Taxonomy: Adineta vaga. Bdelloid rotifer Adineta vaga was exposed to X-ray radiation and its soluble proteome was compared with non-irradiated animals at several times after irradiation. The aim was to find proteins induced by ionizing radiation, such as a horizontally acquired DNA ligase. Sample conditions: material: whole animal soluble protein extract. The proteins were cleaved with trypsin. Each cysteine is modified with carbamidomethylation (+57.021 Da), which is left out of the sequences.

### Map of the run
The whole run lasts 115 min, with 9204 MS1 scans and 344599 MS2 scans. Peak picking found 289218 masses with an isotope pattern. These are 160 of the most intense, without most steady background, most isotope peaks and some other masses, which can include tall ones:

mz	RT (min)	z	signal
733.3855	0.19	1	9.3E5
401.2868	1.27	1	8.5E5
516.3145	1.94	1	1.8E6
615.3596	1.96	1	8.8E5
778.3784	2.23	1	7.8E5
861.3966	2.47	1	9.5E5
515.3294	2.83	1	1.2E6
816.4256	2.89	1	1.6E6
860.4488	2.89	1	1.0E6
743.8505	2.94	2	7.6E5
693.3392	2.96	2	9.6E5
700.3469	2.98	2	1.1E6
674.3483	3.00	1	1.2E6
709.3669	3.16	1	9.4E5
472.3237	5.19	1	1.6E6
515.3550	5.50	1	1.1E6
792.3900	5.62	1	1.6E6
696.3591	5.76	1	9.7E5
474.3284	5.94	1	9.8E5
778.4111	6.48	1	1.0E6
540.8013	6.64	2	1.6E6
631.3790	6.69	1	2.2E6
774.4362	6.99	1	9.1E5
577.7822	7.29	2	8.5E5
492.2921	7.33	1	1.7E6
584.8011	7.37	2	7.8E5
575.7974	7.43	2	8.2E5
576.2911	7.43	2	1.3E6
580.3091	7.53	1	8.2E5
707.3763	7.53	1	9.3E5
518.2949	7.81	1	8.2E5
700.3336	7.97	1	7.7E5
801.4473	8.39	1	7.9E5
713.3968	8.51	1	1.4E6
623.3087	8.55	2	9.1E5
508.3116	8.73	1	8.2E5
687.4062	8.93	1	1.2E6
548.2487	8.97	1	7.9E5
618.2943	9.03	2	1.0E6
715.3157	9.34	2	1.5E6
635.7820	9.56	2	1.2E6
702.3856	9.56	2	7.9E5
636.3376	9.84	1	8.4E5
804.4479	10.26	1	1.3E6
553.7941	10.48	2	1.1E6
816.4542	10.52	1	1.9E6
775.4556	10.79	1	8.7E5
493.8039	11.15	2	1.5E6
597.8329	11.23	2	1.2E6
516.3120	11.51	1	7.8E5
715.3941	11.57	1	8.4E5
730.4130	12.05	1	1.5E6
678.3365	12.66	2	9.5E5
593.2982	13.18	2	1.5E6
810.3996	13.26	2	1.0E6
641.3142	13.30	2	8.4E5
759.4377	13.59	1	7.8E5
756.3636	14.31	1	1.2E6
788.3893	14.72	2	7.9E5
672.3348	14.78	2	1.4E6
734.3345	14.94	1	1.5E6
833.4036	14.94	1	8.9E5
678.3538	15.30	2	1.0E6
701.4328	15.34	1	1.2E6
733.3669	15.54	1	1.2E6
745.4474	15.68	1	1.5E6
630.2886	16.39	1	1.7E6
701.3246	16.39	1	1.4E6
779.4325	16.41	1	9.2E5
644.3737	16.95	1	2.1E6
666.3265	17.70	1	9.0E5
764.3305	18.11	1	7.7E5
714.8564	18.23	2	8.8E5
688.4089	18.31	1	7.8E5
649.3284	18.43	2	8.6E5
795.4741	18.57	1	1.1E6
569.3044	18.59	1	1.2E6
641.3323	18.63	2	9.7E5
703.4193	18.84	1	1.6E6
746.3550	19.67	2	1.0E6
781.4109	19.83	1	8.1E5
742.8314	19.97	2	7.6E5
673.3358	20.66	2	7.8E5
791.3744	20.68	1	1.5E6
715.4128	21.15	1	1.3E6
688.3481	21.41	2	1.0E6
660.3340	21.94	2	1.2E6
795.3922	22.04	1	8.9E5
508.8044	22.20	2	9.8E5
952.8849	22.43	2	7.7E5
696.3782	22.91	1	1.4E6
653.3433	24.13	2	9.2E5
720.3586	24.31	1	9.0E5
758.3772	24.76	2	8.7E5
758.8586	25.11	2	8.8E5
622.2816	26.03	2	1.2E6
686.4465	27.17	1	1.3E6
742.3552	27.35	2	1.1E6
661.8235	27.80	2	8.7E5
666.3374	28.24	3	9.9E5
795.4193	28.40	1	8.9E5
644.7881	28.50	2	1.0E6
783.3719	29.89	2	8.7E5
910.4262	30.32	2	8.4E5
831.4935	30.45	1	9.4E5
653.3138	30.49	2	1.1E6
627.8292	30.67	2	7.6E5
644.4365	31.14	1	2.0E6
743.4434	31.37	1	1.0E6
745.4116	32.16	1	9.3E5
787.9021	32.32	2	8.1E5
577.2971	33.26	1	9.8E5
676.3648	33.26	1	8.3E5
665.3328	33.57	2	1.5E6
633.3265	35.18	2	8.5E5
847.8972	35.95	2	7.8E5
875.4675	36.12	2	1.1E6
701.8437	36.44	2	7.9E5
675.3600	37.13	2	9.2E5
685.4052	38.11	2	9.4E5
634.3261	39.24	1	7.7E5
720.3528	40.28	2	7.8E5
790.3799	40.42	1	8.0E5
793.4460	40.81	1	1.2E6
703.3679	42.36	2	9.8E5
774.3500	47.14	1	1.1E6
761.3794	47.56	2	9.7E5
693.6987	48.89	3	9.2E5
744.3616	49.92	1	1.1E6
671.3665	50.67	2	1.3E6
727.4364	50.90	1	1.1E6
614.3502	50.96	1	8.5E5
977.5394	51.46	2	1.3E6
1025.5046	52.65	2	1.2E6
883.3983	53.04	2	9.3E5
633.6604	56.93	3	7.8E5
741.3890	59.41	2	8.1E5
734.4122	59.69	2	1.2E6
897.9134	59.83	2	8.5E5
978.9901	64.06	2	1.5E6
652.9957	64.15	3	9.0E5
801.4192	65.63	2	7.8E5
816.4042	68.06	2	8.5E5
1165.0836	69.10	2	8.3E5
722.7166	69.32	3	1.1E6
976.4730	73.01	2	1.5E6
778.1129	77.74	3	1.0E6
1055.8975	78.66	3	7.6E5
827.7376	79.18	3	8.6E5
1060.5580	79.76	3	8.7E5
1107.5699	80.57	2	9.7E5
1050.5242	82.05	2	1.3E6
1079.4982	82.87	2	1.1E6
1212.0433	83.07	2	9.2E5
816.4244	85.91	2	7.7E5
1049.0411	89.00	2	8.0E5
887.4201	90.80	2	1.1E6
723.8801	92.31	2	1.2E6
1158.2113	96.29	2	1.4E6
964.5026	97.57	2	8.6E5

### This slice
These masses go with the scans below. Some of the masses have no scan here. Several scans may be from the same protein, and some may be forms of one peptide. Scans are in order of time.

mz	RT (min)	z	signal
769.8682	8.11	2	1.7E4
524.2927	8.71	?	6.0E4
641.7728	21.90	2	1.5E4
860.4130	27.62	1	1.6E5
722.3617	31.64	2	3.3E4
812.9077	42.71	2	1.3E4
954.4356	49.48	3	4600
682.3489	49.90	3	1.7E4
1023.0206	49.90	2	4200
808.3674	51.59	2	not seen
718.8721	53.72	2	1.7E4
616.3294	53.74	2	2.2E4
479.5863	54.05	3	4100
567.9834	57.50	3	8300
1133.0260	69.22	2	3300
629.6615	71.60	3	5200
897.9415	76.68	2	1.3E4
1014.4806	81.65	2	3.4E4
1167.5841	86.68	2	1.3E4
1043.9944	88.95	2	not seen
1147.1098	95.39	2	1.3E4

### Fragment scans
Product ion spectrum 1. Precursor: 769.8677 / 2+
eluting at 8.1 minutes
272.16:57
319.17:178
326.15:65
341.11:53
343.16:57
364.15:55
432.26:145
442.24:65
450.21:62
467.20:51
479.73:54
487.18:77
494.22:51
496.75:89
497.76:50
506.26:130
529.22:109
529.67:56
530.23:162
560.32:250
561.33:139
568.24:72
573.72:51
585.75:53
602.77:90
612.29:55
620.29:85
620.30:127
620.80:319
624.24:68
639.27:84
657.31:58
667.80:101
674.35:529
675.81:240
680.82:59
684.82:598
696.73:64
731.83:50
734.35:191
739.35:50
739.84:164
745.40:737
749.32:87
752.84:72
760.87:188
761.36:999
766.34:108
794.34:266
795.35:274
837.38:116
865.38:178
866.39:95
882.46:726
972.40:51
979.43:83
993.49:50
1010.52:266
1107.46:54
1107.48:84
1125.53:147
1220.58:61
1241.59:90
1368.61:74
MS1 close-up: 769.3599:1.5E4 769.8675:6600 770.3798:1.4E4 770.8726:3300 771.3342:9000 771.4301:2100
First choice: unassigned

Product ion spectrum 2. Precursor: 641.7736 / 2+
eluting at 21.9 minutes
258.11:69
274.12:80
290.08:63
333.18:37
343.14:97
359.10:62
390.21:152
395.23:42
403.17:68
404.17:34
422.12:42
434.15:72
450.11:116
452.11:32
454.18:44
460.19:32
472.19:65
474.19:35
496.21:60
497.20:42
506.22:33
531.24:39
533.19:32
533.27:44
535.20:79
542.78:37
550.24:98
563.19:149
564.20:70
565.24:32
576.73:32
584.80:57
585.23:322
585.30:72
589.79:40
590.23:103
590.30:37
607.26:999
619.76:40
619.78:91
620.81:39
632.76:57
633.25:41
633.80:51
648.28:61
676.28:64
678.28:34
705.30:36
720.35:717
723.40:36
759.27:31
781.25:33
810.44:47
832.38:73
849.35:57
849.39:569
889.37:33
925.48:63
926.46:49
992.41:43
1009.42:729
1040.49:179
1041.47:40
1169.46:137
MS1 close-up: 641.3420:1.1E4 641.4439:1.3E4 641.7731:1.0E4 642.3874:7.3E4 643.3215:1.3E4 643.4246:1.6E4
First choice: LCCELGCGTGR
Reliability: 50%
Runners-up: ICCELGCGTGR 50%
These differ only by I and L, which have the same mass.
Protein: Methyltransferase type 12 domain-containing protein (XAT740_LOCUS26873, A0A815AWS2, Adineta ricciae)
Matched peaks under the best match:
258.11:69 (?)
274.12:80 (b2)
290.08:63 (CE internal)
333.18:37 (y3)
343.14:97 (?)
359.10:62 (?)
390.21:152 (y4)
395.23:42 (?)
403.17:68 (?)
404.17:34 (?)
422.12:42 (?)
434.15:72 (b3)
450.11:116 (CCE internal)
452.11:32 (?)
454.18:44 (?)
460.19:32 (CELG internal)
472.19:65 (?)
474.19:35 (?)
496.21:60 (y9-H2O++)
497.20:42 (?)
506.22:33 (?)
531.24:39 (?)
533.19:32 (?)
533.27:44 (?)
535.20:79 (?)
542.78:37 (?)
550.24:98 (y5)
563.19:149 (b4)
564.20:70 (?)
565.24:32 (?)
576.73:32 (?)
584.80:57 (?)
585.23:322 (y10++)
585.30:72 (?)
589.79:40 (?)
590.23:103 (y6-NH3)
590.30:37 (?)
607.26:999 (y6)
619.76:40 (?)
619.78:91 (?)
620.81:39 (?)
632.76:57 (p-H2O++)
633.25:41 (p-NH3++)
633.80:51 (?)
648.28:61 (a5)
676.28:64 (b5)
678.28:34 (?)
705.30:36 (?)
720.35:717 (y7)
723.40:36 (?)
759.27:31 (?)
781.25:33 (?)
810.44:47 (?)
832.38:73 (?)
849.35:57 (?)
849.39:569 (y8)
889.37:33 (?)
925.48:63 (?)
926.46:49 (?)
992.41:43 (y9-NH3)
1009.42:729 (y9)
1040.49:179 (?)
1041.47:40 (?)
1169.46:137 (y10)

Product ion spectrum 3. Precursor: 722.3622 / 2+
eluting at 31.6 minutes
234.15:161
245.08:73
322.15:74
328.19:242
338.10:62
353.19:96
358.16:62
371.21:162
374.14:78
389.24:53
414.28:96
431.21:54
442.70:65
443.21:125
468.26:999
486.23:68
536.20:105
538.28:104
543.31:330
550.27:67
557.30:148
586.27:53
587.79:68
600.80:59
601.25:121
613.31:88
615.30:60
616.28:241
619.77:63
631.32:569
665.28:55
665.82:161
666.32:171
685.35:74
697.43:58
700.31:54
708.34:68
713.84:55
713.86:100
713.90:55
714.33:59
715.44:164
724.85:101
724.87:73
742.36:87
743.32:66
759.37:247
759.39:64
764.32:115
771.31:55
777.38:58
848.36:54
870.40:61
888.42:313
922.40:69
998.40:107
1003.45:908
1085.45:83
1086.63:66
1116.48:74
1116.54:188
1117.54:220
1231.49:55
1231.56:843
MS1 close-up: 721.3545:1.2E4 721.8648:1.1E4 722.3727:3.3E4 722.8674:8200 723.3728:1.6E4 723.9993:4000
First choice: LVDIDEQYPHSK
Reliability: 99%
Protein: Trafficking protein particle complex subunit 11 domain-containing protein (XAT740_LOCUS6133, A0A813X6J2, Adineta ricciae)
Matched peaks:
234.15:161 (y2)
245.08:73 (DE internal)
322.15:74 (PHS internal)
328.19:242 (b3)
338.10:62 (?)
353.19:96 (y3-H2O)
358.16:62 (IDE internal)
371.21:162 (y3)
374.14:78 (?)
389.24:53 (?)
414.28:96 (?)
431.21:54 (?)
442.70:65 (?)
443.21:125 (VDID internal)
468.26:999 (y4)
486.23:68 (?)
536.20:105 (DEQY internal)
538.28:104 (b5-H2O)
543.31:330 (?)
550.27:67 (?)
557.30:148 (?)
586.27:53 (?)
587.79:68 (?)
600.80:59 (?)
601.25:121 (?)
613.31:88 (y5-H2O)
615.30:60 (?)
616.28:241 (y10++)
619.77:63 (?)
631.32:569 (y5)
665.28:55 (?)
665.82:161 (y11++)
666.32:171 (y11++ isotope)
685.35:74 (b6)
697.43:58 (?)
700.31:54 (?)
708.34:68 (?)
713.84:55 (p-NH3++)
713.86:100 (?)
713.90:55 (?)
714.33:59 (?)
715.44:164 (?)
724.85:101 (?)
724.87:73 (?)
742.36:87 (y6-NH3)
743.32:66 (?)
759.37:247 (y6)
759.39:64 (?)
764.32:115 (?)
771.31:55 (?)
777.38:58 (?)
848.36:54 (?)
870.40:61 (y7-H2O)
888.42:313 (y7)
922.40:69 (?)
998.40:107 (?)
1003.45:908 (y8)
1085.45:83 (?)
1086.63:66 (?)
1116.48:74 (?)
1116.54:188 (y9)
1117.54:220 (y9 isotope)
1231.49:55 (?)
1231.56:843 (y10)

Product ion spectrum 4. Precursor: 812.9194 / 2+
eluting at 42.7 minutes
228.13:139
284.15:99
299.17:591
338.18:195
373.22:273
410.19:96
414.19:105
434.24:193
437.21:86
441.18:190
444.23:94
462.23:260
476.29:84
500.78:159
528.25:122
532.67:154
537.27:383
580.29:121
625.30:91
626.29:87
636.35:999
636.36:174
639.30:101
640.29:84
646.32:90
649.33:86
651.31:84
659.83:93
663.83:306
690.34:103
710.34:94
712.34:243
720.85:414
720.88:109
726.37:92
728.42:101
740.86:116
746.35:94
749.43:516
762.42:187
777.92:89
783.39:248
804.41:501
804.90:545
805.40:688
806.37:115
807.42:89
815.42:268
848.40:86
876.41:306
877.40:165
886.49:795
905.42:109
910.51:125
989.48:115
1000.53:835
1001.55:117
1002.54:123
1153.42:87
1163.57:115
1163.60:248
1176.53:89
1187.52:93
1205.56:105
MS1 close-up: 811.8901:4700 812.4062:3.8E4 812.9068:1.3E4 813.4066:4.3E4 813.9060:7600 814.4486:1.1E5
First choice: ALNYYNHIVQAYR
Reliability: 99%
Protein: Trafficking protein particle complex subunit 11 domain-containing protein (XAT740_LOCUS6133, A0A813X6J2, Adineta ricciae)
Matched peaks:
228.13:139 (LN internal)
284.15:99 (?)
299.17:591 (b3)
338.18:195 (y2)
373.22:273 (?)
410.19:96 (?)
414.19:105 (?)
434.24:193 (a4)
437.21:86 (?)
441.18:190 (NYY internal)
444.23:94 (?)
462.23:260 (b4)
476.29:84 (?)
500.78:159 (y8++)
528.25:122 (YNHI internal)
532.67:154 (?)
537.27:383 (y4)
580.29:121 (?)
625.30:91 (b5)
626.29:87 (?)
636.35:999 (y5)
636.36:174 (?)
639.30:101 (?)
640.29:84 (?)
646.32:90 (?)
649.33:86 (?)
651.31:84 (?)
659.83:93 (?)
663.83:306 (y10++)
690.34:103 (?)
710.34:94 (?)
712.34:243 (y11-NH3++)
720.85:414 (y11++)
720.88:109 (?)
726.37:92 (?)
728.42:101 (?)
740.86:116 (?)
746.35:94 (?)
749.43:516 (y6)
762.42:187 (?)
777.92:89 (?)
783.39:248 (?)
804.41:501 (p-NH3++)
804.90:545 (p-NH3++ isotope)
805.40:688 (p-NH3++ 2nd isotope)
806.37:115 (?)
807.42:89 (?)
815.42:268 (?)
848.40:86 (a7)
876.41:306 (b7)
877.40:165 (?)
886.49:795 (y7)
905.42:109 (?)
910.51:125 (?)
989.48:115 (b8)
1000.53:835 (y8)
1001.55:117 (?)
1002.54:123 (?)
1153.42:87 (?)
1163.57:115 (?)
1163.60:248 (y9)
1176.53:89 (?)
1187.52:93 (?)
1205.56:105 (?)

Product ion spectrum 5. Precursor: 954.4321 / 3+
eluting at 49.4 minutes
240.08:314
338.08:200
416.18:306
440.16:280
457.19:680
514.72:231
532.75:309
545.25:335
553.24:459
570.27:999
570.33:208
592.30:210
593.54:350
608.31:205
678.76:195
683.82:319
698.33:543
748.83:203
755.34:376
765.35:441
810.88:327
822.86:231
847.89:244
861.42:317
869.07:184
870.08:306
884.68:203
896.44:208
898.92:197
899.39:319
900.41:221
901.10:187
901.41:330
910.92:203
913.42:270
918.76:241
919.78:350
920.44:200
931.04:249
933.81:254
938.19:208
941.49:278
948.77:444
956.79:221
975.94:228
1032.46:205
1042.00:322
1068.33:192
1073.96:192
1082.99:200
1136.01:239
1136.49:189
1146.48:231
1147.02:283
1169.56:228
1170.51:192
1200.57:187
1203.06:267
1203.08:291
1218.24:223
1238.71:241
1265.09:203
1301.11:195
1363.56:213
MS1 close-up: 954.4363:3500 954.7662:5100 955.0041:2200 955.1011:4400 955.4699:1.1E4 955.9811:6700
First choice: CPQAIQTQHPGFYYQESAYQSMAR
Reliability: 90%
Protein: Trafficking protein particle complex subunit 11 domain-containing protein (XAT740_LOCUS6133, A0A813X6J2, Adineta ricciae)
Matched peaks:
240.08:314 (b2-H2O)
338.08:200 (?)
416.18:306 (?)
440.16:280 (b4-NH3)
457.19:680 (b4)
514.72:231 (?)
532.75:309 (b9++)
545.25:335 (?)
553.24:459 (b5-NH3)
570.27:999 (b5)
570.33:208 (?)
592.30:210 (?)
593.54:350 (?)
608.31:205 (?)
678.76:195 (?)
683.82:319 (?)
698.33:543 (b6)
748.83:203 (y12++)
755.34:376 (y6)
765.35:441 (?)
810.88:327 (?)
822.86:231 (?)
847.89:244 (?)
861.42:317 (?)
869.07:184 (?)
870.08:306 (?)
884.68:203 (?)
896.44:208 (?)
898.92:197 (?)
899.39:319 (y15++)
900.41:221 (?)
901.10:187 (?)
901.41:330 (b15-H2O++)
910.92:203 (?)
913.42:270 (y8)
918.76:241 (?)
919.78:350 (?)
920.44:200 (?)
931.04:249 (?)
933.81:254 (?)
938.19:208 (?)
941.49:278 (?)
948.77:444 (p-NH3+++)
956.79:221 (?)
975.94:228 (?)
1032.46:205 (?)
1042.00:322 (?)
1068.33:192 (?)
1073.96:192 (y18-NH3++)
1082.99:200 (?)
1136.01:239 (?)
1136.49:189 (?)
1146.48:231 (?)
1147.02:283 (?)
1169.56:228 (?)
1170.51:192 (y10)
1200.57:187 (b11-H2O)
1203.06:267 (y20++)
1203.08:291 (?)
1218.24:223 (?)
1238.71:241 (?)
1265.09:203 (?)
1301.11:195 (?)
1363.56:213 (?)

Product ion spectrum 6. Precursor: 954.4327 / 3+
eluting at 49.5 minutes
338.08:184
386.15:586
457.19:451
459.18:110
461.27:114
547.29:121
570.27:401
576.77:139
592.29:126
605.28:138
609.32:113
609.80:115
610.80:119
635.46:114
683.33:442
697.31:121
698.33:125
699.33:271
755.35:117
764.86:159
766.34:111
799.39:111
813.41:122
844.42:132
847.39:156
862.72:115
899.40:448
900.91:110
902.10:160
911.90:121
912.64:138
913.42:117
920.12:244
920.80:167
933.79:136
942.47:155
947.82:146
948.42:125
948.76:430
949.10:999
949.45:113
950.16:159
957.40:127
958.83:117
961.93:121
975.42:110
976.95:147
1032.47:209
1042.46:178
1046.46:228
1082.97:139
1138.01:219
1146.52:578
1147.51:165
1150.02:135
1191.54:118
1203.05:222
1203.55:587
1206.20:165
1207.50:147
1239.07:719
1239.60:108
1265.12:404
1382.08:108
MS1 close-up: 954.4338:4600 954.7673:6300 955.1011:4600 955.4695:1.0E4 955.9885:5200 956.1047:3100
The same precursor as scan 5 and at about the same time. The peaks in common include that scan's b4, b5, b6, y6, y8, y15++ and y20++.
First choice: CPQAIQTQHPGFYYQESAYQSMAR
Reliability: 99%
Protein: Trafficking protein particle complex subunit 11 domain-containing protein (XAT740_LOCUS6133, A0A813X6J2, Adineta ricciae)
Matched peaks:
338.08:184 (?)
386.15:586 (b3)
457.19:451 (b4)
459.18:110 (?)
461.27:114 (?)
547.29:121 (?)
570.27:401 (b5)
576.77:139 (y10-H2O++)
592.29:126 (y5)
605.28:138 (?)
609.32:113 (?)
609.80:115 (b11++)
610.80:119 (?)
635.46:114 (?)
683.33:442 (b12++)
697.31:121 (?)
698.33:125 (b6)
699.33:271 (?)
755.35:117 (y6)
764.86:159 (b13++)
766.34:111 (?)
799.39:111 (b7)
813.41:122 (?)
844.42:132 (?)
847.39:156 (?)
862.72:115 (?)
899.40:448 (y15++)
900.91:110 (?)
902.10:160 (?)
911.90:121 (?)
912.64:138 (?)
913.42:117 (y8)
920.12:244 (?)
920.80:167 (?)
933.79:136 (?)
942.47:155 (?)
947.82:146 (?)
948.42:125 (p-H2O+++)
948.76:430 (p-NH3+++)
949.10:999 (p-NH3+++ isotope)
949.45:113 (?)
950.16:159 (?)
957.40:127 (?)
958.83:117 (?)
961.93:121 (?)
975.42:110 (?)
976.95:147 (?)
1032.47:209 (?)
1042.46:178 (y9)
1046.46:228 (b9-H2O)
1082.97:139 (?)
1138.01:219 (y19-NH3++)
1146.52:578 (y19++)
1147.51:165 (?)
1150.02:135 (?)
1191.54:118 (?)
1203.05:222 (y20++)
1203.55:587 (y20++ isotope)
1206.20:165 (?)
1207.50:147 (?)
1239.07:719 (?)
1239.60:108 (?)
1265.12:404 (?)
1382.08:108 (?)

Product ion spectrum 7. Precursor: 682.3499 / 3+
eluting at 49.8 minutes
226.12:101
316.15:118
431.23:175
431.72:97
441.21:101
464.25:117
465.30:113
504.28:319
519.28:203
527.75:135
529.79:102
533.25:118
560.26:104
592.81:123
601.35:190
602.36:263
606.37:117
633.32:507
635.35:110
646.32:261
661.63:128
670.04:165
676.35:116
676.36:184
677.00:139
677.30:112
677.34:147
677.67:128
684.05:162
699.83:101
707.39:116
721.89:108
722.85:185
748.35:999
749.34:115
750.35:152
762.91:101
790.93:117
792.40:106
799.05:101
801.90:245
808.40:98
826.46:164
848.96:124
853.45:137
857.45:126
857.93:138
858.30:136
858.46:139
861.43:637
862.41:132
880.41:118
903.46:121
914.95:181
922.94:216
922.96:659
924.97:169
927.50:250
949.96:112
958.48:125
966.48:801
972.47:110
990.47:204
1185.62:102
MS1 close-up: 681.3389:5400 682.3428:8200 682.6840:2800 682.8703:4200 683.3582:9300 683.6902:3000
First choice: ISMIRPQTQEIDESIER
Reliability: 99%
Protein: Trafficking protein particle complex subunit 11 domain-containing protein (XAT740_LOCUS6133, A0A813X6J2, Adineta ricciae)
Matched peaks:
226.12:101 (PQ internal)
316.15:118 (?)
431.23:175 (y7++)
431.72:97 (?)
441.21:101 (?)
464.25:117 (b8++)
465.30:113 (?)
504.28:319 (y4)
519.28:203 (b9-H2O++)
527.75:135 (?)
529.79:102 (?)
533.25:118 (?)
560.26:104 (?)
592.81:123 (b10++)
601.35:190 (b5)
602.36:263 (?)
606.37:117 (?)
633.32:507 (y5)
635.35:110 (?)
646.32:261 (?)
661.63:128 (?)
670.04:165 (?)
676.35:116 (p-H2O+++)
676.36:184 (?)
677.00:139 (?)
677.30:112 (?)
677.34:147 (?)
677.67:128 (?)
684.05:162 (?)
699.83:101 (?)
707.39:116 (?)
721.89:108 (?)
722.85:185 (y12++)
748.35:999 (y6)
749.34:115 (?)
750.35:152 (?)
762.91:101 (?)
790.93:117 (?)
792.40:106 (?)
799.05:101 (?)
801.90:245 (?)
808.40:98 (?)
826.46:164 (b7)
848.96:124 (?)
853.45:137 (?)
857.45:126 (y14++)
857.93:138 (?)
858.30:136 (?)
858.46:139 (?)
861.43:637 (y7)
862.41:132 (?)
880.41:118 (?)
903.46:121 (?)
914.95:181 (?)
922.94:216 (?)
922.96:659 (y15++)
924.97:169 (?)
927.50:250 (b8)
949.96:112 (?)
958.48:125 (?)
966.48:801 (y16++)
972.47:110 (y8-H2O)
990.47:204 (y8)
1185.62:102 (?)

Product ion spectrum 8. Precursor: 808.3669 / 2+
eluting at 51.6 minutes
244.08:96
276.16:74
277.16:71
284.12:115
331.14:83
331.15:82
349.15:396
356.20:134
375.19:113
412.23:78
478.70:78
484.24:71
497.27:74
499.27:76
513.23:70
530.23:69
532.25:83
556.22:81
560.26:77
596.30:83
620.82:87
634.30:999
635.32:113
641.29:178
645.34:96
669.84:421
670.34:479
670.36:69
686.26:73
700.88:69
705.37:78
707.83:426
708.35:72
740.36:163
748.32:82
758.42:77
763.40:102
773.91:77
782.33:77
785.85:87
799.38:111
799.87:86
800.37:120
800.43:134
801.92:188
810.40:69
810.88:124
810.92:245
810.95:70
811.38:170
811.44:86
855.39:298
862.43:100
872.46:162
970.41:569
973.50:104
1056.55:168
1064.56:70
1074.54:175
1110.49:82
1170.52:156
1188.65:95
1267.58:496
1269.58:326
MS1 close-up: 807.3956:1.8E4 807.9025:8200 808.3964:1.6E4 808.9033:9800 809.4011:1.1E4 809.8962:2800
First choice: NSFPTVDDVYSSER
Reliability: 99%
Protein: Trafficking protein particle complex subunit 11 domain-containing protein (XAT740_LOCUS6133, A0A813X6J2, Adineta ricciae)
Matched peaks:
244.08:96 (?)
276.16:74 (?)
277.16:71 (?)
284.12:115 (?)
331.14:83 (b3-H2O)
331.15:82 (?)
349.15:396 (b3)
356.20:134 (?)
375.19:113 (?)
412.23:78 (?)
478.70:78 (?)
484.24:71 (?)
497.27:74 (?)
499.27:76 (?)
513.23:70 (?)
530.23:69 (b5-NH3)
532.25:83 (?)
556.22:81 (?)
560.26:77 (?)
596.30:83 (?)
620.82:87 (?)
634.30:999 (y11++)
635.32:113 (?)
641.29:178 (y5)
645.34:96 (?)
669.84:421 (?)
670.34:479 (?)
670.36:69 (?)
686.26:73 (?)
700.88:69 (?)
705.37:78 (?)
707.83:426 (y12++)
708.35:72 (?)
740.36:163 (y6)
748.32:82 (?)
758.42:77 (?)
763.40:102 (?)
773.91:77 (?)
782.33:77 (?)
785.85:87 (?)
799.38:111 (?)
799.87:86 (p-NH3++)
800.37:120 (p-NH3++ isotope)
800.43:134 (?)
801.92:188 (?)
810.40:69 (?)
810.88:124 (?)
810.92:245 (?)
810.95:70 (?)
811.38:170 (?)
811.44:86 (?)
855.39:298 (y7)
862.43:100 (?)
872.46:162 (?)
970.41:569 (y8)
973.50:104 (?)
1056.55:168 (?)
1064.56:70 (?)
1074.54:175 (?)
1110.49:82 (?)
1170.52:156 (y10)
1188.65:95 (?)
1267.58:496 (y11)
1269.58:326 (?)

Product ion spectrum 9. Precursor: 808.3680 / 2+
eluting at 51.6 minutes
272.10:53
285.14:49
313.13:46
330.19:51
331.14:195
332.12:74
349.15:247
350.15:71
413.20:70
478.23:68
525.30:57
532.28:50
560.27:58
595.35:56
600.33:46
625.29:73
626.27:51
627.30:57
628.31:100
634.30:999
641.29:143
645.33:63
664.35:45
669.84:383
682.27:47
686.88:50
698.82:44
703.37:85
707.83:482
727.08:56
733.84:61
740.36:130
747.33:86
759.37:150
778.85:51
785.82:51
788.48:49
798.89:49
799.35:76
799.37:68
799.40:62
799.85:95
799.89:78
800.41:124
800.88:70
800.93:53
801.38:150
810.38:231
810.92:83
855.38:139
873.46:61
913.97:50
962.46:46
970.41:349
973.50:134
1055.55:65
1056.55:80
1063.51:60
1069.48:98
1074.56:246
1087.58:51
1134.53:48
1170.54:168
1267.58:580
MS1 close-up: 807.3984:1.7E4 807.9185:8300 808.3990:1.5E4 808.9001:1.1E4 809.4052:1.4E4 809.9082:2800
Same precursor as scan 8 and at about the same time. The peaks in common include scan 8's y5, y6, y7, y8, y10, y11, y11++ and y12++.
First choice: NSFPTVDDVYSSER
Reliability: 99%
Protein: Trafficking protein particle complex subunit 11 domain-containing protein (XAT740_LOCUS6133, A0A813X6J2, Adineta ricciae)
Matched peaks:
272.10:53 (?)
285.14:49 (?)
313.13:46 (?)
330.19:51 (?)
331.14:195 (b3-H2O)
332.12:74 (b3-NH3)
349.15:247 (b3)
350.15:71 (?)
413.20:70 (PTVD internal)
478.23:68 (y4)
525.30:57 (?)
532.28:50 (?)
560.27:58 (?)
595.35:56 (?)
600.33:46 (?)
625.29:73 (y11-H2O++)
626.27:51 (?)
627.30:57 (PTVDDV internal)
628.31:100 (b6-H2O)
634.30:999 (y11++)
641.29:143 (y5)
645.33:63 (?)
664.35:45 (?)
669.84:383 (?)
682.27:47 (?)
686.88:50 (?)
698.82:44 (y12-H2O++)
703.37:85 (?)
707.83:482 (y12++)
727.08:56 (?)
733.84:61 (?)
740.36:130 (y6)
747.33:86 (?)
759.37:150 (?)
778.85:51 (?)
785.82:51 (?)
788.48:49 (?)
798.89:49 (?)
799.35:76 (p-H2O++)
799.37:68 (?)
799.40:62 (?)
799.85:95 (p-NH3++)
799.89:78 (?)
800.41:124 (?)
800.88:70 (?)
800.93:53 (?)
801.38:150 (?)
810.38:231 (?)
810.92:83 (?)
855.38:139 (y7)
873.46:61 (?)
913.97:50 (?)
962.46:46 (?)
970.41:349 (y8)
973.50:134 (?)
1055.55:65 (?)
1056.55:80 (?)
1063.51:60 (?)
1069.48:98 (y9)
1074.56:246 (?)
1087.58:51 (?)
1134.53:48 (?)
1170.54:168 (y10)
1267.58:580 (y11)

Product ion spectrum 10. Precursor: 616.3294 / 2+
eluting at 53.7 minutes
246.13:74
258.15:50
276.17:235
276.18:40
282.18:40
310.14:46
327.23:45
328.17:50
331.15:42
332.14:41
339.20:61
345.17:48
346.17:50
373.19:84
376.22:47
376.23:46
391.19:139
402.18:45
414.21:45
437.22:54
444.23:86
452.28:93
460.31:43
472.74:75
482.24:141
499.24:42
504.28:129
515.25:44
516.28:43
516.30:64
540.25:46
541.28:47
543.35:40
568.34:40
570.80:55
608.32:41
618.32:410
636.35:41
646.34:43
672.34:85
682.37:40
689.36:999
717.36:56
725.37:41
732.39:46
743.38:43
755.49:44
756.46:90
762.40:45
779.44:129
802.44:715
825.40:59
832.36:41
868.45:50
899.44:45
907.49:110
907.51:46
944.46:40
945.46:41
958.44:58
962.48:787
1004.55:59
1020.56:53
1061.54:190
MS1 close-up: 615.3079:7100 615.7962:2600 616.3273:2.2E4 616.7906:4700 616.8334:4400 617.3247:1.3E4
First choice: GLVCLANLDTR
Reliability: 99%
Protein: Trafficking protein particle complex subunit 11 domain-containing protein (XAT740_LOCUS6133, A0A813X6J2, Adineta ricciae)
Matched peaks:
246.13:74 (?)
258.15:50 (?)
276.17:235 (y2)
276.18:40 (?)
282.18:40 (?)
310.14:46 (?)
327.23:45 (?)
328.17:50 (?)
331.15:42 (?)
332.14:41 (?)
339.20:61 (?)
345.17:48 (?)
346.17:50 (?)
373.19:84 (y3-H2O)
376.22:47 (?)
376.23:46 (?)
391.19:139 (y3)
402.18:45 (?)
414.21:45 (?)
437.22:54 (?)
444.23:86 (VCLA internal)
452.28:93 (?)
460.31:43 (?)
472.74:75 (?)
482.24:141 (?)
499.24:42 (?)
504.28:129 (y4)
515.25:44 (?)
516.28:43 (?)
516.30:64 (?)
540.25:46 (?)
541.28:47 (?)
543.35:40 (?)
568.34:40 (?)
570.80:55 (?)
608.32:41 (?)
618.32:410 (y5)
636.35:41 (?)
646.34:43 (?)
672.34:85 (y6-NH3)
682.37:40 (?)
689.36:999 (y6)
717.36:56 (?)
725.37:41 (?)
732.39:46 (?)
743.38:43 (?)
755.49:44 (?)
756.46:90 (?)
762.40:45 (?)
779.44:129 (?)
802.44:715 (y7)
825.40:59 (?)
832.36:41 (?)
868.45:50 (?)
899.44:45 (?)
907.49:110 (?)
907.51:46 (?)
944.46:40 (y8-H2O)
945.46:41 (y8-NH3)
958.44:58 (?)
962.48:787 (y8)
1004.55:59 (?)
1020.56:53 (?)
1061.54:190 (y9)

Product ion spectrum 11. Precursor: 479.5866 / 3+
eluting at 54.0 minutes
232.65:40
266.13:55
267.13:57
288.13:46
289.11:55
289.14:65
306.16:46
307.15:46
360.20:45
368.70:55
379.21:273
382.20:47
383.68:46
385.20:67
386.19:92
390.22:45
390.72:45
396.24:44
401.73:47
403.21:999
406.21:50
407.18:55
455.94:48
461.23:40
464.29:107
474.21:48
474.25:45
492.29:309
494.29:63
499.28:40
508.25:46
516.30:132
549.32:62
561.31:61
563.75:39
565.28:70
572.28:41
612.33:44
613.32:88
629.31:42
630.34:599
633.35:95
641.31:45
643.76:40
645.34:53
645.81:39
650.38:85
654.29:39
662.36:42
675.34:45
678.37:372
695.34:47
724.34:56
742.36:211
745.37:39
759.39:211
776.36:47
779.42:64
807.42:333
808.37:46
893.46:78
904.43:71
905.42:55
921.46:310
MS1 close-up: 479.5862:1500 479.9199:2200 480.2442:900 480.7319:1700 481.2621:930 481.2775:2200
First choice: AGHILWENLPMR
Reliability: 99%
Protein: a variant or close relative of Trafficking protein particle complex subunit 11 domain-containing protein (XAT740_LOCUS6133, A0A813X6J2, Adineta ricciae)
Matched peaks:
232.65:40 (?)
266.13:55 (b3)
267.13:57 (?)
288.13:46 (?)
289.11:55 (?)
289.14:65 (y2-NH3)
306.16:46 (y2)
307.15:46 (?)
360.20:45 (?)
368.70:55 (?)
379.21:273 (b4)
382.20:47 (?)
383.68:46 (?)
385.20:67 (?)
386.19:92 (y3-NH3)
390.22:45 (?)
390.72:45 (?)
396.24:44 (?)
401.73:47 (?)
403.21:999 (y3)
406.21:50 (?)
407.18:55 (?)
455.94:48 (?)
461.23:40 (b8++)
464.29:107 (?)
474.21:48 (?)
474.25:45 (?)
492.29:309 (b5)
494.29:63 (?)
499.28:40 (?)
508.25:46 (?)
516.30:132 (y4)
549.32:62 (?)
561.31:61 (?)
563.75:39 (?)
565.28:70 (?)
572.28:41 (?)
612.33:44 (?)
613.32:88 (y5-NH3)
629.31:42 (?)
630.34:599 (y5)
633.35:95 (?)
641.31:45 (?)
643.76:40 (?)
645.34:53 (?)
645.81:39 (?)
650.38:85 (a6)
654.29:39 (?)
662.36:42 (?)
675.34:45 (?)
678.37:372 (b6)
695.34:47 (?)
724.34:56 (?)
742.36:211 (y6-NH3)
745.37:39 (?)
759.39:211 (y6)
776.36:47 (?)
779.42:64 (a7)
807.42:333 (b7)
808.37:46 (?)
893.46:78 (a8)
904.43:71 (b8-NH3)
905.42:55 (?)
921.46:310 (b8)

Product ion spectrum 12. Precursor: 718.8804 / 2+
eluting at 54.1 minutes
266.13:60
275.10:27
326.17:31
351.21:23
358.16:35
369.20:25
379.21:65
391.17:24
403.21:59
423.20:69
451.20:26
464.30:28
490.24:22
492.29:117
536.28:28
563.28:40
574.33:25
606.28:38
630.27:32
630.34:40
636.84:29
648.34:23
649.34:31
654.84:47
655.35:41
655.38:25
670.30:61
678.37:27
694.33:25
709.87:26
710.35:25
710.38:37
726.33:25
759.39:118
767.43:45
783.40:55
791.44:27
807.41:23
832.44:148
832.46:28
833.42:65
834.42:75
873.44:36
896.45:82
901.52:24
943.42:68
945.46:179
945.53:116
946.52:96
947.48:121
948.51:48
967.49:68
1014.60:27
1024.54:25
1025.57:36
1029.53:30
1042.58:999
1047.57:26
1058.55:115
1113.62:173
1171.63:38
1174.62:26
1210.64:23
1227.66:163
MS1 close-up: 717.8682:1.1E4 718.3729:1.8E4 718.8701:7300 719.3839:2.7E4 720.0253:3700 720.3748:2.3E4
Same neutral mass as scan 11, at another charge and at about the same time. The peaks in common include scan 11's b3, b4, b5, b6, b7, y3, y5 and y6.
First choice: AGHILWENLPMR
Reliability: 99%
Protein: a variant or close relative of Trafficking protein particle complex subunit 11 domain-containing protein (XAT740_LOCUS6133, A0A813X6J2, Adineta ricciae)
Matched peaks:
266.13:60 (b3)
275.10:27 (?)
326.17:31 (?)
351.21:23 (a4)
358.16:35 (?)
369.20:25 (?)
379.21:65 (b4)
391.17:24 (?)
403.21:59 (y3)
423.20:69 (?)
451.20:26 (?)
464.30:28 (a5)
490.24:22 (?)
492.29:117 (b5)
536.28:28 (?)
563.28:40 (?)
574.33:25 (?)
606.28:38 (?)
630.27:32 (?)
630.34:40 (y5)
636.84:29 (?)
648.34:23 (?)
649.34:31 (?)
654.84:47 (y10++)
655.35:41 (?)
655.38:25 (?)
670.30:61 (?)
678.37:27 (b6)
694.33:25 (?)
709.87:26 (p-H2O++)
710.35:25 (?)
710.38:37 (p-H2O++ isotope)
726.33:25 (?)
759.39:118 (y6)
767.43:45 (?)
783.40:55 (?)
791.44:27 (?)
807.41:23 (b7)
832.44:148 (?)
832.46:28 (?)
833.42:65 (?)
834.42:75 (?)
873.44:36 (?)
896.45:82 (?)
901.52:24 (?)
943.42:68 (?)
945.46:179 (y7)
945.53:116 (?)
946.52:96 (?)
947.48:121 (?)
948.51:48 (?)
967.49:68 (?)
1014.60:27 (?)
1024.54:25 (?)
1025.57:36 (?)
1029.53:30 (?)
1042.58:999 (?)
1047.57:26 (?)
1058.55:115 (y8)
1113.62:173 (?)
1171.63:38 (y9)
1174.62:26 (?)
1210.64:23 (?)
1227.66:163 (?)

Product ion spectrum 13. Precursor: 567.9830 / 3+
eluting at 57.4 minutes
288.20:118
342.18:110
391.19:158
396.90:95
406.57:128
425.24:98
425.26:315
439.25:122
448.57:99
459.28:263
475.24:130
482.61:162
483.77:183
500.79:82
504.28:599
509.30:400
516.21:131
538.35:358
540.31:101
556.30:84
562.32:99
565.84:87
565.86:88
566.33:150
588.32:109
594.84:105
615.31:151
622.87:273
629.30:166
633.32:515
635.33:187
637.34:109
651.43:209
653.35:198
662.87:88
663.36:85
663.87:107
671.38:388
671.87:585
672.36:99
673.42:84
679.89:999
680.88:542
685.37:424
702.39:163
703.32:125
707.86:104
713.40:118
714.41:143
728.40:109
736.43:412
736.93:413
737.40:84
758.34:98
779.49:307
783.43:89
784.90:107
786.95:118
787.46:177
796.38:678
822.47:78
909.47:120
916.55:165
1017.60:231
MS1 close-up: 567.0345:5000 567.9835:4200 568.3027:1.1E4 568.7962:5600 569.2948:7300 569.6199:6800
First choice: ETLNNITHQLLHIR
Reliability: 99%
Protein: Trafficking protein particle complex subunit 11 domain-containing protein (XAT740_LOCUS6133, A0A813X6J2, Adineta ricciae)
Matched peaks:
288.20:118 (y2)
342.18:110 (LNN internal)
391.19:158 (?)
396.90:95 (?)
406.57:128 (?)
425.24:98 (?)
425.26:315 (y3)
439.25:122 (?)
448.57:99 (?)
459.28:263 (?)
475.24:130 (?)
482.61:162 (?)
483.77:183 (?)
500.79:82 (y8-NH3++)
504.28:599 (?)
509.30:400 (y8++)
516.21:131 (?)
538.35:358 (y4)
540.31:101 (?)
556.30:84 (?)
562.32:99 (?)
565.84:87 (?)
565.86:88 (?)
566.33:150 (?)
588.32:109 (?)
594.84:105 (?)
615.31:151 (?)
622.87:273 (y10++)
629.30:166 (?)
633.32:515 (?)
635.33:187 (?)
637.34:109 (?)
651.43:209 (y5)
653.35:198 (?)
662.87:88 (?)
663.36:85 (?)
663.87:107 (?)
671.38:388 (y11-NH3++)
671.87:585 (?)
672.36:99 (?)
673.42:84 (?)
679.89:999 (y11++)
680.88:542 (?)
685.37:424 (?)
702.39:163 (?)
703.32:125 (?)
707.86:104 (?)
713.40:118 (?)
714.41:143 (?)
728.40:109 (?)
736.43:412 (y12++)
736.93:413 (y12++ isotope)
737.40:84 (?)
758.34:98 (?)
779.49:307 (y6)
783.43:89 (?)
784.90:107 (?)
786.95:118 (y13++)
787.46:177 (y13++ isotope)
796.38:678 (?)
822.47:78 (?)
909.47:120 (?)
916.55:165 (y7)
1017.60:231 (y8)

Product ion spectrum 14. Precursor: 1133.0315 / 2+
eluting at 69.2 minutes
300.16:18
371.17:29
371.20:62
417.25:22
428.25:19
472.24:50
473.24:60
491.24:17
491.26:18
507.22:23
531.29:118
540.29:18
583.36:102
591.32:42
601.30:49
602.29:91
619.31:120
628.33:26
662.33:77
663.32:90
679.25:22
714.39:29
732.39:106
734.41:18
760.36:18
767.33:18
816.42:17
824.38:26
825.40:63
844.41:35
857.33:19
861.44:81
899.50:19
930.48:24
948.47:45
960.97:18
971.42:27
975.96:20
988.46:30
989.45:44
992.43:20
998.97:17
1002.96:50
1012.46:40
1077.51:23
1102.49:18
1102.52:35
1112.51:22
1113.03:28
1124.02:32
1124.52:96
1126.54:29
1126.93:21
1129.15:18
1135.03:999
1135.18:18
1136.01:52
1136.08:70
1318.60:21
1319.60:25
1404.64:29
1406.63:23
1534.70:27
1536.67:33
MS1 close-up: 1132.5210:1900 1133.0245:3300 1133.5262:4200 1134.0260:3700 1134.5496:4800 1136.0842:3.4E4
First choice: LEQTFIESSQNYYMNEIR
Reliability: 99%
Protein: Trafficking protein particle complex subunit 11 domain-containing protein (XAT740_LOCUS6133, A0A813X6J2, Adineta ricciae)
Matched peaks:
300.16:18 (?)
371.17:29 (?)
371.20:62 (b3)
417.25:22 (y3)
428.25:19 (?)
472.24:50 (b4)
473.24:60 (?)
491.24:17 (?)
491.26:18 (?)
507.22:23 (?)
531.29:118 (y4)
540.29:18 (?)
583.36:102 (?)
591.32:42 (a5)
601.30:49 (b5-H2O)
602.29:91 (b5-NH3)
619.31:120 (b5)
628.33:26 (?)
662.33:77 (y5)
663.32:90 (?)
679.25:22 (?)
714.39:29 (b6-H2O)
732.39:106 (b6)
734.41:18 (?)
760.36:18 (?)
767.33:18 (y12++)
816.42:17 (?)
824.38:26 (?)
825.40:63 (y6)
844.41:35 (b7-NH3)
857.33:19 (?)
861.44:81 (b7)
899.50:19 (?)
930.48:24 (?)
948.47:45 (b8)
960.97:18 (?)
971.42:27 (y7-NH3)
975.96:20 (?)
988.46:30 (y7)
989.45:44 (?)
992.43:20 (?)
998.97:17 (?)
1002.96:50 (y16-H2O++)
1012.46:40 (?)
1077.51:23 (?)
1102.49:18 (y8)
1102.52:35 (?)
1112.51:22 (?)
1113.03:28 (?)
1124.02:32 (p-H2O++)
1124.52:96 (p-NH3++)
1126.54:29 (?)
1126.93:21 (?)
1129.15:18 (?)
1135.03:999 (?)
1135.18:18 (?)
1136.01:52 (?)
1136.08:70 (?)
1318.60:21 (?)
1319.60:25 (?)
1404.64:29 (y11)
1406.63:23 (?)
1534.70:27 (?)
1536.67:33 (?)

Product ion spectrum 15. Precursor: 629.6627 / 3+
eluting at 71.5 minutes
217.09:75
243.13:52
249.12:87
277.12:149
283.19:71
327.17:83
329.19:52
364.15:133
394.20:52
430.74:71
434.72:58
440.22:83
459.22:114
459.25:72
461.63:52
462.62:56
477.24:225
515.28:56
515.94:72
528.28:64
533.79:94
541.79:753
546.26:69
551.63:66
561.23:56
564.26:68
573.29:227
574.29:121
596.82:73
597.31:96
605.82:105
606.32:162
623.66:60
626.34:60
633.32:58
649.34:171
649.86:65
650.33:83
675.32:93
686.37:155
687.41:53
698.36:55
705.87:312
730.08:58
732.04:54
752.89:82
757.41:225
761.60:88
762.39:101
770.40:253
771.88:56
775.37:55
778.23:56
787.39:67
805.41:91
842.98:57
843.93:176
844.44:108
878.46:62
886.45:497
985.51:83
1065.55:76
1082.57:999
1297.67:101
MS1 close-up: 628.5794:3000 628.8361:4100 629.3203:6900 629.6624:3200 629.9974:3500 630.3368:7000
First choice: ISFELSQPVEAINHFR
Reliability: 99%
Protein: Trafficking protein particle complex subunit 11 domain-containing protein (XAT740_LOCUS6133, A0A813X6J2, Adineta ricciae)
Matched peaks:
217.09:75 (?)
243.13:52 (EL internal)
249.12:87 (FE-CO internal)
277.12:149 (FE internal)
283.19:71 (?)
327.17:83 (?)
329.19:52 (?)
364.15:133 (SFE internal)
394.20:52 (?)
430.74:71 (?)
434.72:58 (y7-H2O++)
440.22:83 (?)
459.22:114 (b4-H2O)
459.25:72 (y3)
461.63:52 (?)
462.62:56 (?)
477.24:225 (b4)
515.28:56 (?)
515.94:72 (?)
528.28:64 (?)
533.79:94 (?)
541.79:753 (y9++)
546.26:69 (?)
551.63:66 (?)
561.23:56 (?)
564.26:68 (?)
573.29:227 (y4)
574.29:121 (?)
596.82:73 (y10-H2O++)
597.31:96 (y10-NH3++)
605.82:105 (y10++)
606.32:162 (?)
623.66:60 (p-H2O+++)
626.34:60 (?)
633.32:58 (?)
649.34:171 (y11++)
649.86:65 (?)
650.33:83 (?)
675.32:93 (?)
686.37:155 (y5)
687.41:53 (?)
698.36:55 (?)
705.87:312 (y12++)
730.08:58 (?)
732.04:54 (?)
752.89:82 (?)
757.41:225 (y6)
761.60:88 (?)
762.39:101 (?)
770.40:253 (y13++)
771.88:56 (?)
775.37:55 (?)
778.23:56 (?)
787.39:67 (b7-H2O)
805.41:91 (b7)
842.98:57 (?)
843.93:176 (y14++)
844.44:108 (?)
878.46:62 (y15-H2O++)
886.45:497 (y7)
985.51:83 (y8)
1065.55:76 (y9-NH3)
1082.57:999 (y9)
1297.67:101 (y11)

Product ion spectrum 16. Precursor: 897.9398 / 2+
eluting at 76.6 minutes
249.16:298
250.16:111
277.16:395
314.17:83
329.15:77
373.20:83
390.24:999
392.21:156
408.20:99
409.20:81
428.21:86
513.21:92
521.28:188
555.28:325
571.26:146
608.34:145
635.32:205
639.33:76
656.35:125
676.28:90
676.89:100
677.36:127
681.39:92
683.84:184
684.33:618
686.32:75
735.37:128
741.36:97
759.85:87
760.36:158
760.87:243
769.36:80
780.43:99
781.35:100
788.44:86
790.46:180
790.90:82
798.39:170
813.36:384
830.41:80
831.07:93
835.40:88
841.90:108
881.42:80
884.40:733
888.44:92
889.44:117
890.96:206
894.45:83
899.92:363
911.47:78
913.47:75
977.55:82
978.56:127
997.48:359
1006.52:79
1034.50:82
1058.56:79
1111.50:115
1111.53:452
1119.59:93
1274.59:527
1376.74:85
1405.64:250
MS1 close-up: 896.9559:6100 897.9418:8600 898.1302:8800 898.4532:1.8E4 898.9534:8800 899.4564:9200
First choice: LYLMYNLAEEYASSK
Reliability: 99%
Protein: a variant or close relative of Trafficking protein particle complex subunit 11 domain-containing protein (XAT740_LOCUS6133, A0A813X6J2, Adineta ricciae)
Matched peaks:
249.16:298 (a2)
250.16:111 (?)
277.16:395 (b2)
314.17:83 (LAE internal)
329.15:77 (?)
373.20:83 (?)
390.24:999 (b3)
392.21:156 (y4)
408.20:99 (YLM internal)
409.20:81 (?)
428.21:86 (NLAE internal)
513.21:92 (?)
521.28:188 (b4)
555.28:325 (y5)
571.26:146 (YLMY internal)
608.34:145 (?)
635.32:205 (?)
639.33:76 (?)
656.35:125 (?)
676.28:90 (?)
676.89:100 (?)
677.36:127 (?)
681.39:92 (?)
683.84:184 (?)
684.33:618 (y6)
686.32:75 (?)
735.37:128 (?)
741.36:97 (?)
759.85:87 (y13++)
760.36:158 (y13++ isotope)
760.87:243 (y13++ 2nd isotope)
769.36:80 (?)
780.43:99 (?)
781.35:100 (b6-NH3)
788.44:86 (?)
790.46:180 (?)
790.90:82 (?)
798.39:170 (b6)
813.36:384 (y7)
830.41:80 (?)
831.07:93 (?)
835.40:88 (?)
841.90:108 (?)
881.42:80 (?)
884.40:733 (y8)
888.44:92 (?)
889.44:117 (p-NH3++)
890.96:206 (?)
894.45:83 (b7-NH3)
899.92:363 (?)
911.47:78 (b7)
913.47:75 (?)
977.55:82 (?)
978.56:127 (?)
997.48:359 (y9)
1006.52:79 (?)
1034.50:82 (?)
1058.56:79 (?)
1111.50:115 (?)
1111.53:452 (?)
1119.59:93 (?)
1274.59:527 (y11)
1376.74:85 (?)
1405.64:250 (y12)

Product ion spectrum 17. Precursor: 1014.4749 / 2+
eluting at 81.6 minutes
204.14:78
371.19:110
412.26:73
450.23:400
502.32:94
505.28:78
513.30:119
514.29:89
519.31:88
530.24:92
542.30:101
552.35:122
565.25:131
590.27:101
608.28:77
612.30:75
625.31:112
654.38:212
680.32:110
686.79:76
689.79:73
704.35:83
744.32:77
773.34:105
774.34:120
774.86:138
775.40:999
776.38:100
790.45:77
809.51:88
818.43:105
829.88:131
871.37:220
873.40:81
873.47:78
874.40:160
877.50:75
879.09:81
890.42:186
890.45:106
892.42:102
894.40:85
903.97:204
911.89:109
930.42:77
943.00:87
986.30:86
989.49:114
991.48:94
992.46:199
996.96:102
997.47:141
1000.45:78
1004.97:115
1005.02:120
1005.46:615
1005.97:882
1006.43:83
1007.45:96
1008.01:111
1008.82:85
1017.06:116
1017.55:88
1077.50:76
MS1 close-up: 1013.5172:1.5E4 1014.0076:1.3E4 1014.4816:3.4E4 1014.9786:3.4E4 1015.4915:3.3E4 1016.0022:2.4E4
First choice: not identified

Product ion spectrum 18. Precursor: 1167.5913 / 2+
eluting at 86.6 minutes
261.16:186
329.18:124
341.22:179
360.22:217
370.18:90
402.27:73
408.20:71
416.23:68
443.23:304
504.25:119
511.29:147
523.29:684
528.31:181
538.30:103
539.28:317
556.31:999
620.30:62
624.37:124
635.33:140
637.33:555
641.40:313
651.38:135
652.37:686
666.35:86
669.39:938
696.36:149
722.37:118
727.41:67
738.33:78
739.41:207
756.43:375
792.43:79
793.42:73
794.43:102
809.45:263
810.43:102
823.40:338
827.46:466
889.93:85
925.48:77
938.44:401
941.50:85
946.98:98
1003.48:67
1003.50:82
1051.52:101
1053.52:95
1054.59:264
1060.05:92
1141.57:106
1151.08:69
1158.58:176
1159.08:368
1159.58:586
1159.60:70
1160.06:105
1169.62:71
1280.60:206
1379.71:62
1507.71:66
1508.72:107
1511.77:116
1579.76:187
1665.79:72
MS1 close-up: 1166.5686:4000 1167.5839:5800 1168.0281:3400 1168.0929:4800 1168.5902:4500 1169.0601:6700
First choice: TNLNLLSANLDEVDWIYVNK
Reliability: 90%
Protein: Uncharacterized protein (BJG266_LOCUS7863, A0A815NBM0, Adineta steineri)
Matched peaks:
261.16:186 (y2)
329.18:124 (b3)
341.22:179 (LNL internal)
360.22:217 (y3)
370.18:90 (?)
402.27:73 (?)
408.20:71 (?)
416.23:68 (?)
443.23:304 (b4)
504.25:119 (?)
511.29:147 (?)
523.29:684 (y4)
528.31:181 (a5)
538.30:103 (b5-H2O)
539.28:317 (b5-NH3)
556.31:999 (b5)
620.30:62 (?)
624.37:124 (?)
635.33:140 (?)
637.33:555 (?)
641.40:313 (a6)
651.38:135 (b6-H2O)
652.37:686 (b6-NH3)
666.35:86 (?)
669.39:938 (b6)
696.36:149 (?)
722.37:118 (?)
727.41:67 (?)
738.33:78 (?)
739.41:207 (b7-NH3)
756.43:375 (b7)
792.43:79 (?)
793.42:73 (?)
794.43:102 (?)
809.45:263 (b8-H2O)
810.43:102 (b8-NH3)
823.40:338 (?)
827.46:466 (b8)
889.93:85 (?)
925.48:77 (?)
938.44:401 (?)
941.50:85 (b9)
946.98:98 (?)
1003.48:67 (?)
1003.50:82 (y17++)
1051.52:101 (?)
1053.52:95 (?)
1054.59:264 (b10)
1060.05:92 (y18++)
1141.57:106 (?)
1151.08:69 (?)
1158.58:176 (p-H2O++)
1159.08:368 (p-NH3++)
1159.58:586 (p-NH3++ isotope)
1159.60:70 (?)
1160.06:105 (?)
1169.62:71 (b11)
1280.60:206 (y10)
1379.71:62 (b13-H2O)
1507.71:66 (y12)
1508.72:107 (y12 isotope)
1511.77:116 (?)
1579.76:187 (?)
1665.79:72 (y14)

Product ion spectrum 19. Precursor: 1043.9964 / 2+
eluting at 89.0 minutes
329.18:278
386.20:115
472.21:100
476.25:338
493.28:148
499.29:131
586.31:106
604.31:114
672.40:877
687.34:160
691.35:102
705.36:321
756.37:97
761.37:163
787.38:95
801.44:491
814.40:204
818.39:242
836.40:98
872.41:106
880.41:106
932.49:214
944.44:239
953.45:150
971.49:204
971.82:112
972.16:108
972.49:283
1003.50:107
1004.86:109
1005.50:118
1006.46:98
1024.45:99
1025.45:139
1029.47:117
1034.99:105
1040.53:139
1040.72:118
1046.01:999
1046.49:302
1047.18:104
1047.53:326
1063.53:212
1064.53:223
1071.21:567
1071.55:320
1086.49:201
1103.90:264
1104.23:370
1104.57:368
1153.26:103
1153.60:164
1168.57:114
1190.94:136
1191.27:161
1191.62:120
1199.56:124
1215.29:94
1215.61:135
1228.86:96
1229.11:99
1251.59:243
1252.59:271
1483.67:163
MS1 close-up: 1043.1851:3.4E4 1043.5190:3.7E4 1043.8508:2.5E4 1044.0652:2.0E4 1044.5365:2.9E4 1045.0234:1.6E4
First choice: SIQFQTMGMMMEP[Oxidation]LASLR
Reliability: 95%
Protein: Trafficking protein particle complex subunit 11 domain-containing protein (XAT740_LOCUS6133, A0A813X6J2, Adineta ricciae)
Matched peaks:
329.18:278 (b3)
386.20:115 (?)
472.21:100 (?)
476.25:338 (b4)
493.28:148 (?)
499.29:131 (?)
586.31:106 (?)
604.31:114 (b5)
672.40:877 (y6)
687.34:160 (b6-H2O)
691.35:102 (?)
705.36:321 (b6)
756.37:97 (?)
761.37:163 (?)
787.38:95 (?)
801.44:491 (y7)
814.40:204 (?)
818.39:242 (b7-H2O)
836.40:98 (b7)
872.41:106 (?)
880.41:106 (?)
932.49:214 (y8)
944.44:239 (?)
953.45:150 (?)
971.49:204 (?)
971.82:112 (?)
972.16:108 (?)
972.49:283 (?)
1003.50:107 (?)
1004.86:109 (?)
1005.50:118 (?)
1006.46:98 (b9-H2O)
1024.45:99 (b9)
1025.45:139 (?)
1029.47:117 (?)
1034.99:105 (p-H2O++)
1040.53:139 (?)
1040.72:118 (?)
1046.01:999 (?)
1046.49:302 (?)
1047.18:104 (?)
1047.53:326 (?)
1063.53:212 (y9)
1064.53:223 (y9 isotope)
1071.21:567 (?)
1071.55:320 (?)
1086.49:201 (?)
1103.90:264 (?)
1104.23:370 (?)
1104.57:368 (?)
1153.26:103 (?)
1153.60:164 (?)
1168.57:114 (?)
1190.94:136 (?)
1191.27:161 (?)
1191.62:120 (?)
1199.56:124 (?)
1215.29:94 (?)
1215.61:135 (?)
1228.86:96 (?)
1229.11:99 (?)
1251.59:243 (y11)
1252.59:271 (y11 isotope)
1483.67:163 (y13)

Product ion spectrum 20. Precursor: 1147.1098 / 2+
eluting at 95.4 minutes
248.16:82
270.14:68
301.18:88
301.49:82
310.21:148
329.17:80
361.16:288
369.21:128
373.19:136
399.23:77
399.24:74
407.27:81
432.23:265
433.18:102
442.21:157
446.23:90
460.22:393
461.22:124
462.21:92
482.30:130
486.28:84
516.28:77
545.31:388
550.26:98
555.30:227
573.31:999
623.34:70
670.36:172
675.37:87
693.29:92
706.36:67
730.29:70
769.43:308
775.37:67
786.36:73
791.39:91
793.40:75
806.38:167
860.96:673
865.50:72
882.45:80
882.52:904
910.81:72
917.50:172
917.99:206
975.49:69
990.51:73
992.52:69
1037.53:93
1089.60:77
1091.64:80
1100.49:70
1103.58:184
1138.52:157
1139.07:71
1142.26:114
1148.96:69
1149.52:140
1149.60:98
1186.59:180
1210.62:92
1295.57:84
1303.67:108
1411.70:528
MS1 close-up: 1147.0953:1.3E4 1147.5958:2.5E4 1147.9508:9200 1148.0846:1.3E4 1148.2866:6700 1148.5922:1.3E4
First choice: SLCVLPVLPQPDNLSAWIDR
Reliability: 90%
Protein: Trafficking protein particle complex subunit 11 domain-containing protein (XAT740_LOCUS6133, A0A813X6J2, Adineta ricciae)
Matched peaks:
248.16:82 (?)
270.14:68 (?)
301.18:88 (?)
301.49:82 (?)
310.21:148 (VLP internal)
329.17:80 (?)
361.16:288 (b3)
369.21:128 (?)
373.19:136 (LCV internal)
399.23:77 (?)
399.24:74 (?)
407.27:81 (PVLP internal)
432.23:265 (a4)
433.18:102 (?)
442.21:157 (b4-H2O)
446.23:90 (?)
460.22:393 (b4)
461.22:124 (?)
462.21:92 (?)
482.30:130 (?)
486.28:84 (LCVL internal)
516.28:77 (?)
545.31:388 (a5)
550.26:98 (?)
555.30:227 (b5-H2O)
573.31:999 (b5)
623.34:70 (?)
670.36:172 (b6)
675.37:87 (?)
693.29:92 (?)
706.36:67 (y12++)
730.29:70 (?)
769.43:308 (b7)
775.37:67 (?)
786.36:73 (?)
791.39:91 (?)
793.40:75 (?)
806.38:167 (?)
860.96:673 (y15++)
865.50:72 (?)
882.45:80 (?)
882.52:904 (b8)
910.81:72 (?)
917.50:172 (y16++)
917.99:206 (?)
975.49:69 (?)
990.51:73 (?)
992.52:69 (?)
1037.53:93 (?)
1089.60:77 (b10-H2O)
1091.64:80 (?)
1100.49:70 (?)
1103.58:184 (y19++)
1138.52:157 (?)
1139.07:71 (?)
1142.26:114 (?)
1148.96:69 (?)
1149.52:140 (?)
1149.60:98 (?)
1186.59:180 (y10)
1210.62:92 (?)
1295.57:84 (?)
1303.67:108 (?)
1411.70:528 (y12)

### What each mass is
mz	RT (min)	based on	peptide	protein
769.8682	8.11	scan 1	unknown	-
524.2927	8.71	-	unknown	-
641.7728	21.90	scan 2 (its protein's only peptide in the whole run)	LCCELGCGTGR (I or L uncertain)	Methyltransferase type 12 domain-containing protein (A0A815AWS2) (rests on one peptide)
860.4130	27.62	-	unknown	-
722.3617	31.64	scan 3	LVDIDEQYPHSK	Trafficking protein particle complex subunit 11 domain-containing protein (A0A813X6J2)
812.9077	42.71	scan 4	ALNYYNHIVQAYR	Trafficking protein particle complex subunit 11 domain-containing protein (A0A813X6J2)
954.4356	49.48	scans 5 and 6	CPQAIQTQHPGFYYQESAYQSMAR	Trafficking protein particle complex subunit 11 domain-containing protein (A0A813X6J2)
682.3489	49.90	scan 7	ISMIRPQTQEIDESIER	Trafficking protein particle complex subunit 11 domain-containing protein (A0A813X6J2)
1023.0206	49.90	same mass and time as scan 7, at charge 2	ISMIRPQTQEIDESIER	Trafficking protein particle complex subunit 11 domain-containing protein (A0A813X6J2)
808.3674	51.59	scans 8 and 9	NSFPTVDDVYSSER	Trafficking protein particle complex subunit 11 domain-containing protein (A0A813X6J2)
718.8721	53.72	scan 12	AGHILWENLPMR	a variant or close relative of Trafficking protein particle complex subunit 11 domain-containing protein (A0A813X6J2)
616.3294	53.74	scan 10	GLVCLANLDTR	Trafficking protein particle complex subunit 11 domain-containing protein (A0A813X6J2)
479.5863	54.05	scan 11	AGHILWENLPMR	a variant or close relative of Trafficking protein particle complex subunit 11 domain-containing protein (A0A813X6J2)
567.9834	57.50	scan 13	ETLNNITHQLLHIR	Trafficking protein particle complex subunit 11 domain-containing protein (A0A813X6J2)
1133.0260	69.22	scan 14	LEQTFIESSQNYYMNEIR	Trafficking protein particle complex subunit 11 domain-containing protein (A0A813X6J2)
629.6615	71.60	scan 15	ISFELSQPVEAINHFR	Trafficking protein particle complex subunit 11 domain-containing protein (A0A813X6J2)
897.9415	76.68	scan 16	LYLMYNLAEEYASSK	a variant or close relative of Trafficking protein particle complex subunit 11 domain-containing protein (A0A813X6J2)
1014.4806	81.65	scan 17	unknown	-
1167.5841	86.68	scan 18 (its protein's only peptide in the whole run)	TNLNLLSANLDEVDWIYVNK	Uncharacterized protein (A0A815NBM0) (rests on one peptide)
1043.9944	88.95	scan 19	SIQFQTMGMMMEP[Oxidation]LASLR	Trafficking protein particle complex subunit 11 domain-containing protein (A0A813X6J2)
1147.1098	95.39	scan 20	SLCVLPVLPQPDNLSAWIDR	Trafficking protein particle complex subunit 11 domain-containing protein (A0A813X6J2)

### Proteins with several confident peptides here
- Scans 3, 4, 5, 6, 7, 8, 9, 10, 11, 12, 13, 14, 15, 16, 19 and 20: 13 peptides of Trafficking protein particle complex subunit 11 domain-containing protein (XAT740_LOCUS6133, A0A813X6J2, Adineta ricciae) or of its close relatives.